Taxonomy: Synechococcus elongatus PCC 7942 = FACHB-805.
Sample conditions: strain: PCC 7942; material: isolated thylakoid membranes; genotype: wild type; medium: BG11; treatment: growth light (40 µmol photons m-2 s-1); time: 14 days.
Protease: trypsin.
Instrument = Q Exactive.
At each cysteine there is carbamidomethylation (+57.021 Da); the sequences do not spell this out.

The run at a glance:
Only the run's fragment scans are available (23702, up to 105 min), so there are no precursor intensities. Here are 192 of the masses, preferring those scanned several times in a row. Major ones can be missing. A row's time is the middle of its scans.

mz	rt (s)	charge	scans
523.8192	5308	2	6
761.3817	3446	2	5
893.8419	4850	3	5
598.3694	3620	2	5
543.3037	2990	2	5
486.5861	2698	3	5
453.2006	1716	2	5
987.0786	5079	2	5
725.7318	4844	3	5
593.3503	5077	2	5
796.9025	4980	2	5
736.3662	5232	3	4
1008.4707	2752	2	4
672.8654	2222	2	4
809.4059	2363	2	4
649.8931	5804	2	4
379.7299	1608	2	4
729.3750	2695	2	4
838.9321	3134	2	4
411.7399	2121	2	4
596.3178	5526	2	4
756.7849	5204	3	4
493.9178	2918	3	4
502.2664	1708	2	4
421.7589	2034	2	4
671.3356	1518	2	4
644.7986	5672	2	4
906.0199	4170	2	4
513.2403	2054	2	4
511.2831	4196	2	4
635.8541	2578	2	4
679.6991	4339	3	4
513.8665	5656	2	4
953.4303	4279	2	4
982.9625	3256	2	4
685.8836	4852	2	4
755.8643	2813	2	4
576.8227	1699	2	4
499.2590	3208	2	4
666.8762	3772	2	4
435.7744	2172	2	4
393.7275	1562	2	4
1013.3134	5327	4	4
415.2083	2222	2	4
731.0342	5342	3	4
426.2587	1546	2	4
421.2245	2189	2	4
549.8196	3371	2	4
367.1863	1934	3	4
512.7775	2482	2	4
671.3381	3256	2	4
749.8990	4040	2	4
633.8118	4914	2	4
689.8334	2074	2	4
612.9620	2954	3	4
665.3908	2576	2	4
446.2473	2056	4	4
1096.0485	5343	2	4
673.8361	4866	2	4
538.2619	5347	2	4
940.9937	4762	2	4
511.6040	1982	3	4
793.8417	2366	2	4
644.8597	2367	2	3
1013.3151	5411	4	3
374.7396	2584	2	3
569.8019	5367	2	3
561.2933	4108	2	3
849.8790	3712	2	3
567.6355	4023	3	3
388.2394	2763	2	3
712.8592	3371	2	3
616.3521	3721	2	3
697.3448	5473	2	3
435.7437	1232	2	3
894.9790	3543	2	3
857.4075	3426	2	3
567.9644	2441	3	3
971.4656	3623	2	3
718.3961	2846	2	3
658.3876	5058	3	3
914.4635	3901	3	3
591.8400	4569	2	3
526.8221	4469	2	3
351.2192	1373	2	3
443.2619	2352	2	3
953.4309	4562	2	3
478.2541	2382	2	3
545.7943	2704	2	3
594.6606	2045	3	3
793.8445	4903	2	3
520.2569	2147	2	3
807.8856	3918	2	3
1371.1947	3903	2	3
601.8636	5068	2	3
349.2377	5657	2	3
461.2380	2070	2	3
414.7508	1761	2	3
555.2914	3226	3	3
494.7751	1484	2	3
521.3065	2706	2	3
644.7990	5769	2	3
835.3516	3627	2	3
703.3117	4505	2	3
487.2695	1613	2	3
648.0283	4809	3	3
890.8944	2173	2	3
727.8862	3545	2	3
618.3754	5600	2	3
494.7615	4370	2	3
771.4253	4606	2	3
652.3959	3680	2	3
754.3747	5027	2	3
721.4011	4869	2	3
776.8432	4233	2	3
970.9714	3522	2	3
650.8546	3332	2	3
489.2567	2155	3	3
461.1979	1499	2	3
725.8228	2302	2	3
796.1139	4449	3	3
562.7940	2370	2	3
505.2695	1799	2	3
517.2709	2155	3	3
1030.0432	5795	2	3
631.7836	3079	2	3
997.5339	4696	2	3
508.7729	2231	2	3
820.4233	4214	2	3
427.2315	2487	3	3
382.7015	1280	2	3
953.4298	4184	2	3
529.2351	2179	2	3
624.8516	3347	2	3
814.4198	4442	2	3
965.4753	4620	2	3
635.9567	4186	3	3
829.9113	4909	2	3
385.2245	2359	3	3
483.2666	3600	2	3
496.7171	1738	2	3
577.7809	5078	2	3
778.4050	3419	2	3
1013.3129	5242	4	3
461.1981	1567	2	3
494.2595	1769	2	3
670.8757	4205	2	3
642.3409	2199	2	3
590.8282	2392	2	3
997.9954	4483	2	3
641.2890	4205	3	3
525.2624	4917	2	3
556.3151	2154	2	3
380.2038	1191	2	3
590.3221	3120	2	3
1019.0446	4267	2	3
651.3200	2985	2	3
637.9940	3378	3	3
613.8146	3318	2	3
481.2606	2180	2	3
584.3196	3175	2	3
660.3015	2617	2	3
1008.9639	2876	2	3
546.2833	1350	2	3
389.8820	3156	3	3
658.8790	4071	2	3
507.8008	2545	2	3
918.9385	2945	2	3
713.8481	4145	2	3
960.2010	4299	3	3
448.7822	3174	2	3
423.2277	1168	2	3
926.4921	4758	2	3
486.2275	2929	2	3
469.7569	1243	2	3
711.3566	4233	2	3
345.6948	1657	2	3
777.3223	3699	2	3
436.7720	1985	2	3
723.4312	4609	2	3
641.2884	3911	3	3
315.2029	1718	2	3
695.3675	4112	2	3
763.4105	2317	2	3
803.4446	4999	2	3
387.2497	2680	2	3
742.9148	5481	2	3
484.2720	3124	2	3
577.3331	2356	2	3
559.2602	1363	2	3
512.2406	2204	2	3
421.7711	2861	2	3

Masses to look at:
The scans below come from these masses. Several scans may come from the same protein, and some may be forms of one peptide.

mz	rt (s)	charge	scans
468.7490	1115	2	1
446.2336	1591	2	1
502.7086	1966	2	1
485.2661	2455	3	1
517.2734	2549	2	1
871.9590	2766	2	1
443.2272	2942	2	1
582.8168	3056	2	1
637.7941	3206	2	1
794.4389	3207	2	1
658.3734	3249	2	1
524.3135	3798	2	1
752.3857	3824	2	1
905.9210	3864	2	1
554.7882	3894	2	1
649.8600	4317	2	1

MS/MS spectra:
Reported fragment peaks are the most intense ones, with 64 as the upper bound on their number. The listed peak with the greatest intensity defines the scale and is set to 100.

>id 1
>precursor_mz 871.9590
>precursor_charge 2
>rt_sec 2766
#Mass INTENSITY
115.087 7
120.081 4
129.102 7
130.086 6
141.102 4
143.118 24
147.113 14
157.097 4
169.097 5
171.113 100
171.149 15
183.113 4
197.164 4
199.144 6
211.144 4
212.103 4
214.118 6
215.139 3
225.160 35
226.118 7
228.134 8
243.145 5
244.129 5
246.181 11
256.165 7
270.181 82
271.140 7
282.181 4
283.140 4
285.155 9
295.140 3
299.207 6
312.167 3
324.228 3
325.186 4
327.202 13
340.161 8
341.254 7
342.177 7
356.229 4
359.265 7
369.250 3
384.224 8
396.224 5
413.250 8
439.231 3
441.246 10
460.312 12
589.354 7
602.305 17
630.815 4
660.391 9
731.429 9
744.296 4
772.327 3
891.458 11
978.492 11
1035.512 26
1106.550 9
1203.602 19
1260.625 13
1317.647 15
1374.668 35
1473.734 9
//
First choice: VAVVGGGPAGSCAAETLVK
Posterior probability: 0.99
Source protein: Geranylgeranyl reductase (Synpcc7942_0385, Q31RA2)
Matched peaks: 129.102 is y(1)-H2O; 130.086 is y(1)-NH3; 141.102 is internal PA-CO; 143.118 is a(2); 147.113 is y(1); 157.097 is internal VG; 169.097 is internal PA; 171.113 is b(2); 171.149 is internal VV-CO; 199.144 is internal VV; 212.103 is internal GGP; 214.118 is internal VGG; 215.139 is internal TL; 226.118 is internal GPA; 246.181 is y(2); 256.165 is internal VVG; 270.181 is b(3); 271.140 is internal VGGG; 283.140 is internal GGPA; 327.202 is internal AVVG; 341.254 is y(3)-H2O; 359.265 is y(3); 369.250 is b(4); 460.312 is y(4); 589.354 is y(5); 602.305 is y(12)++; 630.815 is y(13)++; 660.391 is y(6); 731.429 is y(7); 891.458 is y(8); 978.492 is y(9); 1035.512 is y(10); 1106.550 is y(11); 1203.602 is y(12); 1260.625 is y(13); 1317.647 is y(14); 1374.668 is y(15); 1473.734 is y(16)

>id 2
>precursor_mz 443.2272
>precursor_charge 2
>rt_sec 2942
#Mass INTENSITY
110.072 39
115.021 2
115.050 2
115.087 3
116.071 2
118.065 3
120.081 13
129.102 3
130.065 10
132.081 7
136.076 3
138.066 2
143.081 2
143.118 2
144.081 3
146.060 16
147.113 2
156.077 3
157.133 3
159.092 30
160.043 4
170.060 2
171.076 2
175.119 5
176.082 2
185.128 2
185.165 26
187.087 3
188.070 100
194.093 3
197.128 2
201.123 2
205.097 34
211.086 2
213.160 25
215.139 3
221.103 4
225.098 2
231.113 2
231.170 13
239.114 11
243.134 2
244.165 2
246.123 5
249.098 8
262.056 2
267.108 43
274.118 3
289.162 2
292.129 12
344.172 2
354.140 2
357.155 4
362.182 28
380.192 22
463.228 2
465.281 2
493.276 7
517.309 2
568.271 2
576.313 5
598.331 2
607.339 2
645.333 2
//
First choice: HELLTSW
Posterior probability: 0.98
Source protein: Bacteriocin-processing peptidase. Cysteine peptidase. MEROPS family C39 (Synpcc7942_1133, Q31P56)
Matched peaks: 110.072 is H immonium; 159.092 is W immonium; 187.087 is y(1)-H2O; 197.128 is internal LT-H2O; 205.097 is y(1); 215.139 is internal LT; 239.114 is a(2); 243.134 is internal EL; 249.098 is b(2)-H2O; 267.108 is b(2); 274.118 is y(2)-H2O; 292.129 is y(2); 362.182 is b(3)-H2O; 380.192 is b(3); 465.281 is a(4); 493.276 is b(4); 576.313 is b(5)-H2O

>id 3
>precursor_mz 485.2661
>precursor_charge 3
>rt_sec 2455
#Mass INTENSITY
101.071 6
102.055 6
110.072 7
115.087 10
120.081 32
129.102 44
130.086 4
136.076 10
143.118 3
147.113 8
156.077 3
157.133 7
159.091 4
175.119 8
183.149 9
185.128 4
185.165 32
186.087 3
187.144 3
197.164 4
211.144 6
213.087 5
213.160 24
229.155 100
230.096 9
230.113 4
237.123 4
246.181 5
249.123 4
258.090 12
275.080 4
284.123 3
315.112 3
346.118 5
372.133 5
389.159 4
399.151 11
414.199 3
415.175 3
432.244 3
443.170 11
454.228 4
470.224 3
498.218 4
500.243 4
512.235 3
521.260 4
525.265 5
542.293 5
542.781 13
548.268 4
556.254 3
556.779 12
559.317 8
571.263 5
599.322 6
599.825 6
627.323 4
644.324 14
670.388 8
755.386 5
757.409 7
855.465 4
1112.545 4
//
First choice: KLDNAKPCGGAIPL
Posterior probability: 0.90
Source protein: Geranylgeranyl reductase (Synpcc7942_0385, Q31RA2)
Matched peaks: 186.087 is internal GGA; 211.144 is y(2)-H2O; 229.155 is y(2); 275.080 is internal CGG; 315.112 is internal PCG; 346.118 is internal CGGA; 372.133 is internal PCGG; 414.199 is internal LDNA; 443.170 is internal PCGGA; 454.228 is b(4)-NH3; 521.260 is b(10)++; 525.265 is b(5)-NH3; 542.293 is b(5); 548.268 is b(11)-NH3++; 556.254 is internal PCGGAI; 556.779 is b(11)++; 670.388 is b(6); 1112.545 is b(11)

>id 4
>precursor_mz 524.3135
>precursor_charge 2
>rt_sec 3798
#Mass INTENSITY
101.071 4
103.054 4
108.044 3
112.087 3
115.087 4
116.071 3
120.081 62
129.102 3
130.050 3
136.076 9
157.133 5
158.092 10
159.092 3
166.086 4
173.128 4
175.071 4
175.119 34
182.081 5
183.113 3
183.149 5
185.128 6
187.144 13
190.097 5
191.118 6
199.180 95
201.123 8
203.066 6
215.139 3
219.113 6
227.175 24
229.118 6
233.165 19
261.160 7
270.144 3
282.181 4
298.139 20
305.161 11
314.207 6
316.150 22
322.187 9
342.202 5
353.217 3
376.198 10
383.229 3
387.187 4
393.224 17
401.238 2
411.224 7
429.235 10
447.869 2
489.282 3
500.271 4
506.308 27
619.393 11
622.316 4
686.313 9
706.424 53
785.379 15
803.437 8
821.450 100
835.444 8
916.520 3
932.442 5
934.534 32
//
First choice: ILDSLLAFR
Posterior probability: 0.99
Source protein: Bacteriocin-processing peptidase. Cysteine peptidase. MEROPS family C39 (Synpcc7942_1133, Q31P56)
Matched peaks: 112.087 is R-NH3 immonium; 120.081 is F immonium; 157.133 is internal LA-CO; 158.092 is y(1)-NH3; 173.128 is internal SL-CO; 175.071 is internal DS-CO; 175.119 is y(1); 183.113 is internal SL-H2O; 185.128 is internal LA; 191.118 is internal AF-CO; 199.180 is a(2); 201.123 is internal SL; 203.066 is internal DS; 219.113 is internal AF; 227.175 is b(2); 229.118 is internal LD; 298.139 is internal LDS-H2O; 305.161 is y(2)-NH3; 314.207 is a(3); 316.150 is internal LDS; 322.187 is y(2); 342.202 is b(3); 376.198 is y(3)-NH3; 393.224 is y(3); 401.238 is a(4); 429.235 is b(4); 489.282 is y(4)-NH3; 506.308 is y(4); 619.393 is y(5); 706.424 is y(6); 803.437 is y(7)-H2O; 821.450 is y(7); 916.520 is y(8)-H2O; 934.534 is y(8)

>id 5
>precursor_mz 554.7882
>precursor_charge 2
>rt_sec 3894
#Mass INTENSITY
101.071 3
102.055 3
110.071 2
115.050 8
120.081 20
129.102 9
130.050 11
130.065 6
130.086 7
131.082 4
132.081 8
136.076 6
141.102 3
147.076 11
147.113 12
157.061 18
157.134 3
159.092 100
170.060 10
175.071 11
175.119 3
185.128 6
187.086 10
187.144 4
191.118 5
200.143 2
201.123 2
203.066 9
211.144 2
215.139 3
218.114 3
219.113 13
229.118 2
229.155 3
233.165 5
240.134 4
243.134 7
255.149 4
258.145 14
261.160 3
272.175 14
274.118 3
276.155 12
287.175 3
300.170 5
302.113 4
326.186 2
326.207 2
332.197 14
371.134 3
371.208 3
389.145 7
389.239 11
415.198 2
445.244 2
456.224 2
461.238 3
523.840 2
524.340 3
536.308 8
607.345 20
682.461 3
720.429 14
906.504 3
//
First choice: SDWIAFLEK
Posterior probability: 0.99
Source protein: Bacteriocin-processing peptidase. Cysteine peptidase. MEROPS family C39 (Synpcc7942_1133, Q31P56)
Matched peaks: 102.055 is E immonium; 120.081 is F immonium; 129.102 is y(1)-H2O; 130.086 is y(1)-NH3; 147.113 is y(1); 157.134 is internal IA-CO; 159.092 is W immonium; 175.071 is a(2); 185.128 is internal IA; 191.118 is internal AF-CO; 203.066 is b(2); 215.139 is internal LE-CO; 219.113 is internal AF; 233.165 is internal FL-CO; 243.134 is internal LE; 258.145 is y(2)-H2O; 261.160 is internal FL; 272.175 is internal WI-CO; 274.118 is internal DW-CO; 276.155 is y(2); 300.170 is internal WI; 302.113 is internal DW; 332.197 is internal IAF; 371.134 is b(3)-H2O; 371.208 is internal WIA; 389.145 is b(3); 389.239 is y(3); 415.198 is internal DWI; 445.244 is y(7)-NH3++; 461.238 is internal AFLE; 536.308 is y(4); 607.345 is y(5); 720.429 is y(6); 906.504 is y(7)

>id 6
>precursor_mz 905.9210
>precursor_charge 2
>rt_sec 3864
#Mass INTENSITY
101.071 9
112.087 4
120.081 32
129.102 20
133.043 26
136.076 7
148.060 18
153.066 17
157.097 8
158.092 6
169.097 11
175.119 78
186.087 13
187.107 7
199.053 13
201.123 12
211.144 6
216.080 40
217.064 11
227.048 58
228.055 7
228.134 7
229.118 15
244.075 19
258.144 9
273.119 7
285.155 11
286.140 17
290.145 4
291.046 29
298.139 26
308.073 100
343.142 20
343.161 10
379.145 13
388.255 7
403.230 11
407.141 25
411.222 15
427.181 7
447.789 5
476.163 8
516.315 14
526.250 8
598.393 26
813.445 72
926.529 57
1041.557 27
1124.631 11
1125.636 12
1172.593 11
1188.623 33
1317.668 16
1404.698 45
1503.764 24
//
First choice: CM(+15.99)VSEFDLPAEIIDR
Posterior probability: 0.99
Source protein: Geranylgeranyl reductase (Synpcc7942_0385, Q31RA2)
Matched peaks: 112.087 is R-NH3 immonium; 120.081 is F immonium; 133.043 is a(1); 158.092 is y(1)-NH3; 169.097 is internal PA; 175.119 is y(1); 187.107 is internal VS; 201.123 is internal DL-CO; 211.144 is internal LP; 229.118 is internal DL; 244.075 is b(2)-CH4SO; 273.119 is y(2)-NH3; 290.145 is y(2); 298.139 is internal PAE; 308.073 is b(2); 343.142 is b(3)-CH4SO; 379.145 is a(3); 403.230 is y(3); 407.141 is b(3); 411.222 is internal LPAE; 476.163 is b(4)-H2O; 516.315 is y(4); 813.445 is y(7); 926.529 is y(8); 1041.557 is y(9); 1188.623 is y(10); 1317.668 is y(11); 1404.698 is y(12); 1503.764 is y(13)

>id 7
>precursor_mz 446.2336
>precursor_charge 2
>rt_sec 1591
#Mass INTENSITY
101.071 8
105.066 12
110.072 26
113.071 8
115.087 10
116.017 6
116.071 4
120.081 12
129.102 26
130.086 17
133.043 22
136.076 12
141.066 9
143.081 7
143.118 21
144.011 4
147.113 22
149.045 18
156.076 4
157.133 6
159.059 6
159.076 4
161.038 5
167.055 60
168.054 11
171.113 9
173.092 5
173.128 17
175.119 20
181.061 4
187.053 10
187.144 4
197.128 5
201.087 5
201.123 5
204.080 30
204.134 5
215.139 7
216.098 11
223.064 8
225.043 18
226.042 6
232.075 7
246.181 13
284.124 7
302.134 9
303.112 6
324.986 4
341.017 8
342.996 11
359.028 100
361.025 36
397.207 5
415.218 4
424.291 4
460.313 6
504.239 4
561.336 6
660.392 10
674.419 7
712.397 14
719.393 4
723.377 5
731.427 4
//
Relative to scan 1, this peptide measures about 851.45 Da lighter. The peaks in common include scan 1's y(1), y(2), y(4), y(6) and y(7).
First choice: CAAETLVK
Posterior probability: 0.90
Source protein: Geranylgeranyl reductase (Synpcc7942_0385, Q31RA2)
Matched peaks: 129.102 is y(1)-H2O; 130.086 is y(1)-NH3; 133.043 is a(1); 147.113 is y(1); 204.080 is a(2); 232.075 is b(2); 246.181 is y(2); 303.112 is b(3); 460.313 is y(4); 660.392 is y(6); 731.427 is y(7)

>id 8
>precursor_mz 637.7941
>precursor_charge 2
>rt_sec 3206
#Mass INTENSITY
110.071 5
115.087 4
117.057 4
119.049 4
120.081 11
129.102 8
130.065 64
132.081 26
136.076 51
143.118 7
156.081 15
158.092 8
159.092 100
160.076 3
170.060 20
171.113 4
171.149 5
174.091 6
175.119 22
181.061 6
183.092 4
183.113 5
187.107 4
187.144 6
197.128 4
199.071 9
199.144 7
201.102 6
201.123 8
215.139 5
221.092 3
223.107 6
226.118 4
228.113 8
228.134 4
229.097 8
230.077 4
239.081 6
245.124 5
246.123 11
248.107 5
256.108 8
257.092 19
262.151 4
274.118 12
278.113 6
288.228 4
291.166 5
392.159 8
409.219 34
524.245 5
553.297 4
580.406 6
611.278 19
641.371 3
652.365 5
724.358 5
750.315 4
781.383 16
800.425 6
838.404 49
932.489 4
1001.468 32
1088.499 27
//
First choice: WSYGGLSDFSR
Posterior probability: 0.99
Source protein: Uncharacterized protein (Synpcc7942_0964, Q31PM5)
Matched peaks: 120.081 is F immonium; 136.076 is Y immonium; 143.118 is internal GL-CO; 158.092 is y(1)-NH3; 159.092 is W immonium; 171.113 is internal GL; 175.119 is y(1); 183.113 is internal LS-H2O; 201.123 is internal LS; 221.092 is internal YG; 228.134 is internal GGL; 245.124 is y(2)-NH3; 246.123 is a(2); 256.108 is b(2)-H2O; 262.151 is y(2); 274.118 is b(2); 278.113 is internal YGG; 409.219 is y(3); 524.245 is y(4); 611.278 is y(5); 724.358 is y(6); 781.383 is y(7); 838.404 is y(8); 1001.468 is y(9); 1088.499 is y(10)

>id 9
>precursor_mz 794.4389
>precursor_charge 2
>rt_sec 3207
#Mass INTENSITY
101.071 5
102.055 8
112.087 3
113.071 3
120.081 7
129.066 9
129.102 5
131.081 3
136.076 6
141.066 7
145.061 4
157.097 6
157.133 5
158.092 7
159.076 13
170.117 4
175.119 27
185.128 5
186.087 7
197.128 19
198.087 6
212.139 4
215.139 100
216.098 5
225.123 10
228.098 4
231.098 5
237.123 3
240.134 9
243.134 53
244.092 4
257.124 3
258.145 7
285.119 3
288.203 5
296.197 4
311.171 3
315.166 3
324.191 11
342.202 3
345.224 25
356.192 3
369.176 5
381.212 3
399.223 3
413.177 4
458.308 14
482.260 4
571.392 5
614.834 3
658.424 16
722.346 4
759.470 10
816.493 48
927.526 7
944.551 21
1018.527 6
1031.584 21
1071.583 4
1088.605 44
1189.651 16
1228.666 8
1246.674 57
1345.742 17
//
First choice: EIVGTGSQGTSLLGLR
Posterior probability: 0.99
Source protein: Bacteriocin-processing peptidase. Cysteine peptidase. MEROPS family C39 (Synpcc7942_1133, Q31P56)
Matched peaks: 101.071 is Q immonium; 102.055 is a(1); 112.087 is R-NH3 immonium; 129.102 is internal VG-CO; 131.081 is internal GT-CO; 141.066 is internal GT-H2O; 145.061 is internal GS; 157.097 is internal VG; 158.092 is y(1)-NH3; 159.076 is internal GT; 175.119 is y(1); 186.087 is internal QG; 198.087 is internal SQ-H2O; 215.139 is a(2); 216.098 is internal SQ; 225.123 is b(2)-H2O; 240.134 is internal VGT-H2O; 243.134 is b(2); 258.145 is internal VGT; 288.203 is y(2); 315.166 is internal VGTG; 324.191 is b(3)-H2O; 342.202 is b(3); 345.224 is y(3); 381.212 is b(4)-H2O; 399.223 is b(4); 458.308 is y(4); 482.260 is b(5)-H2O; 571.392 is y(5); 614.834 is y(13)-H2O++; 658.424 is y(6); 759.470 is y(7); 816.493 is y(8); 927.526 is y(9)-NH3; 944.551 is y(9); 1031.584 is y(10); 1071.583 is y(11)-NH3; 1088.605 is y(11); 1189.651 is y(12); 1228.666 is y(13)-H2O; 1246.674 is y(13); 1345.742 is y(14)

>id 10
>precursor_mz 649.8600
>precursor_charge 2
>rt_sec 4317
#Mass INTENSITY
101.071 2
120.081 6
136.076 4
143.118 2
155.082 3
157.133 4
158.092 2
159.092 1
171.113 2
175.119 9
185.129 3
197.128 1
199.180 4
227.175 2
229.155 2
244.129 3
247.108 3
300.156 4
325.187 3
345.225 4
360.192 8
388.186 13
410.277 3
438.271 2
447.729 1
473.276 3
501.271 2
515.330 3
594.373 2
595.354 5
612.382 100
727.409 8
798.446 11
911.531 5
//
First choice: (-17.03)-QYIIADPGLGIR
Posterior probability: 0.99
Source protein: Bacteriocin-processing peptidase. Cysteine peptidase. MEROPS family C39 (Synpcc7942_1133, Q31P56)
Matched peaks: 101.071 is Q immonium; 136.076 is Y immonium; 143.118 is internal GL-CO; 155.082 is internal PG; 157.133 is internal IA-CO; 158.092 is y(1)-NH3; 171.113 is internal GL; 175.119 is y(1); 185.129 is internal IA; 199.180 is internal II-CO; 227.175 is internal II; 247.108 is a(2); 300.156 is internal IAD; 325.187 is internal PGLG; 345.225 is y(3); 360.192 is a(3); 388.186 is b(3); 438.271 is internal PGLGI; 473.276 is a(4); 501.271 is b(4); 515.330 is y(5); 595.354 is y(6)-NH3; 612.382 is y(6); 727.409 is y(7); 798.446 is y(8); 911.531 is y(9)

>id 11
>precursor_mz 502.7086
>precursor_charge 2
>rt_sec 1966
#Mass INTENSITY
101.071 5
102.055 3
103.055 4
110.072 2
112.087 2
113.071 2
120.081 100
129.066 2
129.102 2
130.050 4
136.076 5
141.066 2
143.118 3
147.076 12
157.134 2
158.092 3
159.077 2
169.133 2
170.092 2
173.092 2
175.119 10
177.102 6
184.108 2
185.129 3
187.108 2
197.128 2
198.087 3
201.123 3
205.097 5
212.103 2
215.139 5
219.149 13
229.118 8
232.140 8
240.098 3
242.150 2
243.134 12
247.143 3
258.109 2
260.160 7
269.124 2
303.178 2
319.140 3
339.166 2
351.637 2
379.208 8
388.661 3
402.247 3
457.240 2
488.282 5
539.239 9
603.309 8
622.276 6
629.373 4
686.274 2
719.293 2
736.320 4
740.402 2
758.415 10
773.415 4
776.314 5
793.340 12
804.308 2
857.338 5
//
First choice: FGNM(+15.99)CFGR
Posterior probability: 0.98
Source protein: Uncharacterized protein (Synpcc7942_0964, Q31PM5)
Matched peaks: 112.087 is R-NH3 immonium; 120.081 is F immonium; 158.092 is y(1)-NH3; 175.119 is y(1); 177.102 is a(2); 205.097 is b(2); 232.140 is y(2); 319.140 is b(3); 379.208 is y(3); 539.239 is y(4); 622.276 is y(5)-CH4SO; 686.274 is y(5); 736.320 is y(6)-CH4SO; 793.340 is y(7)-CH4SO; 857.338 is y(7)

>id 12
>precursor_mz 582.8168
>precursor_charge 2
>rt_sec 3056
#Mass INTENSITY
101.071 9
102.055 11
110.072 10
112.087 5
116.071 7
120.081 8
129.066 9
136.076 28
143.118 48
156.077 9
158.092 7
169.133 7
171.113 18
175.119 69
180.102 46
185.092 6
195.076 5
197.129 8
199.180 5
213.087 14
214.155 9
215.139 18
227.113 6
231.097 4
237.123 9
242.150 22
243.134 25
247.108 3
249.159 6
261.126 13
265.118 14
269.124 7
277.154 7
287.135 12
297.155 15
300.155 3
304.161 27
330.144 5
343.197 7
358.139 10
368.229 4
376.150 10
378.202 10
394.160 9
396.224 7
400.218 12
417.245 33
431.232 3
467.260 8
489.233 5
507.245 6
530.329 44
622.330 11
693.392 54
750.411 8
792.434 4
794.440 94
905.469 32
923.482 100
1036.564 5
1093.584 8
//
First choice: AGIETYLIER
Posterior probability: 0.99
Source protein: Geranylgeranyl reductase (Synpcc7942_0385, Q31RA2)
Matched peaks: 101.071 is a(2); 102.055 is E immonium; 112.087 is R-NH3 immonium; 129.066 is b(2); 136.076 is Y immonium; 143.118 is internal GI-CO; 158.092 is y(1)-NH3; 171.113 is internal GI; 175.119 is y(1); 213.087 is internal ET-H2O; 214.155 is a(3); 215.139 is internal IE-CO; 231.097 is internal ET; 237.123 is internal TY-CO; 242.150 is b(3); 243.134 is internal IE; 247.108 is internal TY-H2O; 249.159 is internal YL-CO; 265.118 is internal TY; 277.154 is internal YL; 287.135 is y(2)-NH3; 300.155 is internal GIE; 304.161 is y(2); 376.150 is internal ETY-H2O; 378.202 is internal TYL; 394.160 is internal ETY; 400.218 is y(3)-NH3; 417.245 is y(3); 507.245 is internal IETY; 530.329 is y(4); 693.392 is y(5); 794.440 is y(6); 905.469 is y(7)-H2O; 923.482 is y(7); 1036.564 is y(8); 1093.584 is y(9)

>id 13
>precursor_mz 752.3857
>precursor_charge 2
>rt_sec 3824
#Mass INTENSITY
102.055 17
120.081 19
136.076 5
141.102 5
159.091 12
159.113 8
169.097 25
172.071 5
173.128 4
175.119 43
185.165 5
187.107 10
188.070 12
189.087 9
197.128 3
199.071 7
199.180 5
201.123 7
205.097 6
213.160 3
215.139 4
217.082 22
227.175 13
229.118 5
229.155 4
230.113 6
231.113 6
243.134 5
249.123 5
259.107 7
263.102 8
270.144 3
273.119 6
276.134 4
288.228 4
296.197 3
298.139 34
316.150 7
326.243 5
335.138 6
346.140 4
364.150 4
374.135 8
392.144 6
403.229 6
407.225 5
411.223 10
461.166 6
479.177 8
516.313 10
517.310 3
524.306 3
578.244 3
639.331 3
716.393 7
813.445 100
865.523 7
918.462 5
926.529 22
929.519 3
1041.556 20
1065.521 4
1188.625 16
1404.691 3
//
Compared with scan 6, the neutral mass is about 307.07 Da lighter. Shared peaks include that scan's y(1), y(3), y(4), y(7), y(8), y(9), y(10) and y(12).
First choice: VSEFDLPAEIIDR
Posterior probability: 0.99
Source protein: Geranylgeranyl reductase (Synpcc7942_0385, Q31RA2)
Matched peaks: 102.055 is E immonium; 120.081 is F immonium; 159.113 is a(2); 169.097 is b(2)-H2O; 175.119 is y(1); 187.107 is b(2); 189.087 is internal SE-CO; 199.071 is internal SE-H2O; 199.180 is internal II-CO; 201.123 is internal DL-CO; 215.139 is internal EI-CO; 217.082 is internal SE; 227.175 is internal II; 229.118 is internal DL; 243.134 is internal EI; 263.102 is internal FD; 273.119 is y(2)-NH3; 298.139 is b(3)-H2O; 316.150 is b(3); 346.140 is internal SEF-H2O; 364.150 is internal SEF; 374.135 is internal EFD-H2O; 392.144 is internal EFD; 403.229 is y(3); 407.225 is y(7)++; 411.223 is internal LPAE; 479.177 is internal SEFD; 516.313 is y(4); 524.306 is internal PAEII; 578.244 is b(5); 639.331 is internal PAEIID; 716.393 is y(6); 813.445 is y(7); 926.529 is y(8); 1041.556 is y(9); 1188.625 is y(10); 1404.691 is y(12)

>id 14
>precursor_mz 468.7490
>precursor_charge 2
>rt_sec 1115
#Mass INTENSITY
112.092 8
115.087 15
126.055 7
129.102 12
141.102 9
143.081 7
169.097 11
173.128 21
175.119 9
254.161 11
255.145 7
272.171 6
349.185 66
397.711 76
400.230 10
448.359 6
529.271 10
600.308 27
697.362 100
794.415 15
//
First choice: AAPPAEQPR
Posterior probability: 0.99
Source protein: Uncharacterized protein (Synpcc7942_0964, Q31PM5)
Matched peaks: 115.087 is a(2); 141.102 is internal AP-CO; 143.081 is b(2); 169.097 is internal AP; 175.119 is y(1); 254.161 is y(2)-H2O; 255.145 is y(2)-NH3; 272.171 is y(2); 349.185 is y(6)++; 397.711 is y(7)++; 400.230 is y(3); 529.271 is y(4); 600.308 is y(5); 697.362 is y(6); 794.415 is y(7)

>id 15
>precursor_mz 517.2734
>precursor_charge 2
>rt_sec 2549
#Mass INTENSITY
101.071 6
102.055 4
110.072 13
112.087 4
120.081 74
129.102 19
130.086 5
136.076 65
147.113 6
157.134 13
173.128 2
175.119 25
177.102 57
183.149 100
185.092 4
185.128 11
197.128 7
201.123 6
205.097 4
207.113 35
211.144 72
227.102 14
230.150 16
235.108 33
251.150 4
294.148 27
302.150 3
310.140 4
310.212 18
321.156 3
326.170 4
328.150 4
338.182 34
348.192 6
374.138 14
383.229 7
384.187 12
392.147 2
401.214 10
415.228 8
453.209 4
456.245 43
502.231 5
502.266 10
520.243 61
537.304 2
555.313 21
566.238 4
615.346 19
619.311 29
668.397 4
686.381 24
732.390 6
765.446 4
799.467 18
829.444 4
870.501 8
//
First choice: GFPIVPEM(+15.99)K
Posterior probability: 0.99
Source protein: Uncharacterized protein (Synpcc7942_0964, Q31PM5)
Matched peaks: 102.055 is E immonium; 120.081 is F immonium; 129.102 is y(1)-H2O; 130.086 is y(1)-NH3; 147.113 is y(1); 177.102 is a(2); 205.097 is b(2); 230.150 is y(2)-CH4SO; 294.148 is y(2); 302.150 is b(3); 310.212 is internal PIV; 326.170 is internal VPE; 374.138 is internal PEM(+15.99); 456.245 is y(4)-CH4SO; 502.231 is y(4)-H2O; 520.243 is y(4); 555.313 is y(5)-CH4SO; 619.311 is y(5); 668.397 is y(6)-CH4SO; 732.390 is y(6); 765.446 is y(7)-CH4SO; 829.444 is y(7)

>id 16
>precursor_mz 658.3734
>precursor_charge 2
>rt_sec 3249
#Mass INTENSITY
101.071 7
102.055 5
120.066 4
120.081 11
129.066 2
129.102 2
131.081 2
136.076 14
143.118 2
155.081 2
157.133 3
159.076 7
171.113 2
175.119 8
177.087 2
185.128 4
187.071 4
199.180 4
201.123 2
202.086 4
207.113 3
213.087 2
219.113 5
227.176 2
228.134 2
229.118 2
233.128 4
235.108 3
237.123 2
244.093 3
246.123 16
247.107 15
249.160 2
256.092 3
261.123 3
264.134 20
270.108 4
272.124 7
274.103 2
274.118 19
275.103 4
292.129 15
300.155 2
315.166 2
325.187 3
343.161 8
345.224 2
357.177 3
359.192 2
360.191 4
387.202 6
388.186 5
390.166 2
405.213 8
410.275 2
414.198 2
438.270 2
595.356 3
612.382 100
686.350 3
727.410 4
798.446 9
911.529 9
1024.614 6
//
Compared with scan 10, this peptide measures about 17.03 Da heavier. The peaks in common include that scan's y(1), y(3), y(6), y(7), y(8) and y(9). Shifted by that mass: that scan's b(3) to 405.213.
First choice: QYIIADPGLGIR
Posterior probability: 0.99
Source protein: Bacteriocin-processing peptidase. Cysteine peptidase. MEROPS family C39 (Synpcc7942_1133, Q31P56)
Matched peaks: 101.071 is a(1); 136.076 is Y immonium; 143.118 is internal GL-CO; 155.081 is internal PG; 157.133 is internal IA-CO; 159.076 is internal AD-CO; 171.113 is internal GL; 175.119 is y(1); 185.128 is internal IA; 187.071 is internal AD; 199.180 is internal II-CO; 213.087 is internal DP; 227.176 is internal II; 228.134 is internal GLG; 264.134 is a(2); 270.108 is internal DPG; 274.118 is b(2)-H2O; 275.103 is b(2)-NH3; 292.129 is b(2); 300.155 is internal IAD; 325.187 is internal PGLG; 345.224 is y(3); 387.202 is b(3)-H2O; 388.186 is b(3)-NH3; 405.213 is b(3); 438.270 is internal PGLGI; 595.356 is y(6)-NH3; 612.382 is y(6); 686.350 is b(6)-H2O; 727.410 is y(7); 798.446 is y(8); 911.529 is y(9); 1024.614 is y(10)

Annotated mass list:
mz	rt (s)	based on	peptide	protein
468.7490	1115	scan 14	AAPPAEQPR	Uncharacterized protein (Q31PM5)
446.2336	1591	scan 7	CAAETLVK	Geranylgeranyl reductase (Q31RA2)
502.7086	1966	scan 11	FGNM(+15.99)CFGR	Uncharacterized protein (Q31PM5)
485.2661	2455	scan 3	KLDNAKPCGGAIPL	Geranylgeranyl reductase (Q31RA2)
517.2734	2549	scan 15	GFPIVPEM(+15.99)K	Uncharacterized protein (Q31PM5)
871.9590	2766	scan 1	VAVVGGGPAGSCAAETLVK	Geranylgeranyl reductase (Q31RA2)
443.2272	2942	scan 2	HELLTSW	Bacteriocin-processing peptidase. Cysteine peptidase. MEROPS family C39 (Q31P56)
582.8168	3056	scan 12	AGIETYLIER	Geranylgeranyl reductase (Q31RA2)
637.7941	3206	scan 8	WSYGGLSDFSR	Uncharacterized protein (Q31PM5)
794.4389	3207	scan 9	EIVGTGSQGTSLLGLR	Bacteriocin-processing peptidase. Cysteine peptidase. MEROPS family C39 (Q31P56)
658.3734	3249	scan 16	QYIIADPGLGIR	Bacteriocin-processing peptidase. Cysteine peptidase. MEROPS family C39 (Q31P56)
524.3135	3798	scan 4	ILDSLLAFR	Bacteriocin-processing peptidase. Cysteine peptidase. MEROPS family C39 (Q31P56)
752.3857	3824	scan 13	VSEFDLPAEIIDR	Geranylgeranyl reductase (Q31RA2)
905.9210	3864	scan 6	CM(+15.99)VSEFDLPAEIIDR	Geranylgeranyl reductase (Q31RA2)
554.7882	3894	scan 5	SDWIAFLEK	Bacteriocin-processing peptidase. Cysteine peptidase. MEROPS family C39 (Q31P56)
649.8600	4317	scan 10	(-17.03)-QYIIADPGLGIR	Bacteriocin-processing peptidase. Cysteine peptidase. MEROPS family C39 (Q31P56)

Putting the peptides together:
- Scans 1, 3, 6, 7, 12 and 13: 6 peptides of Geranylgeranyl reductase (Synpcc7942_0385, Q31RA2). These scans cover residues 47-104 of its 457 residues.
- Scans 2, 4, 5, 9, 10 and 16: 5 peptides of Bacteriocin-processing peptidase. Cysteine peptidase. MEROPS family C39 (Synpcc7942_1133, Q31P56). These scans cover residues 37-52, 101-112, 117-123, 655-663 and 681-689 of its 714 residues.
- Scans 8, 11, 14 and 15: 4 peptides of Uncharacterized protein (Synpcc7942_0964, Q31PM5). These scans cover residues 88-98, 132-148 and 157-165 of its 172 residues.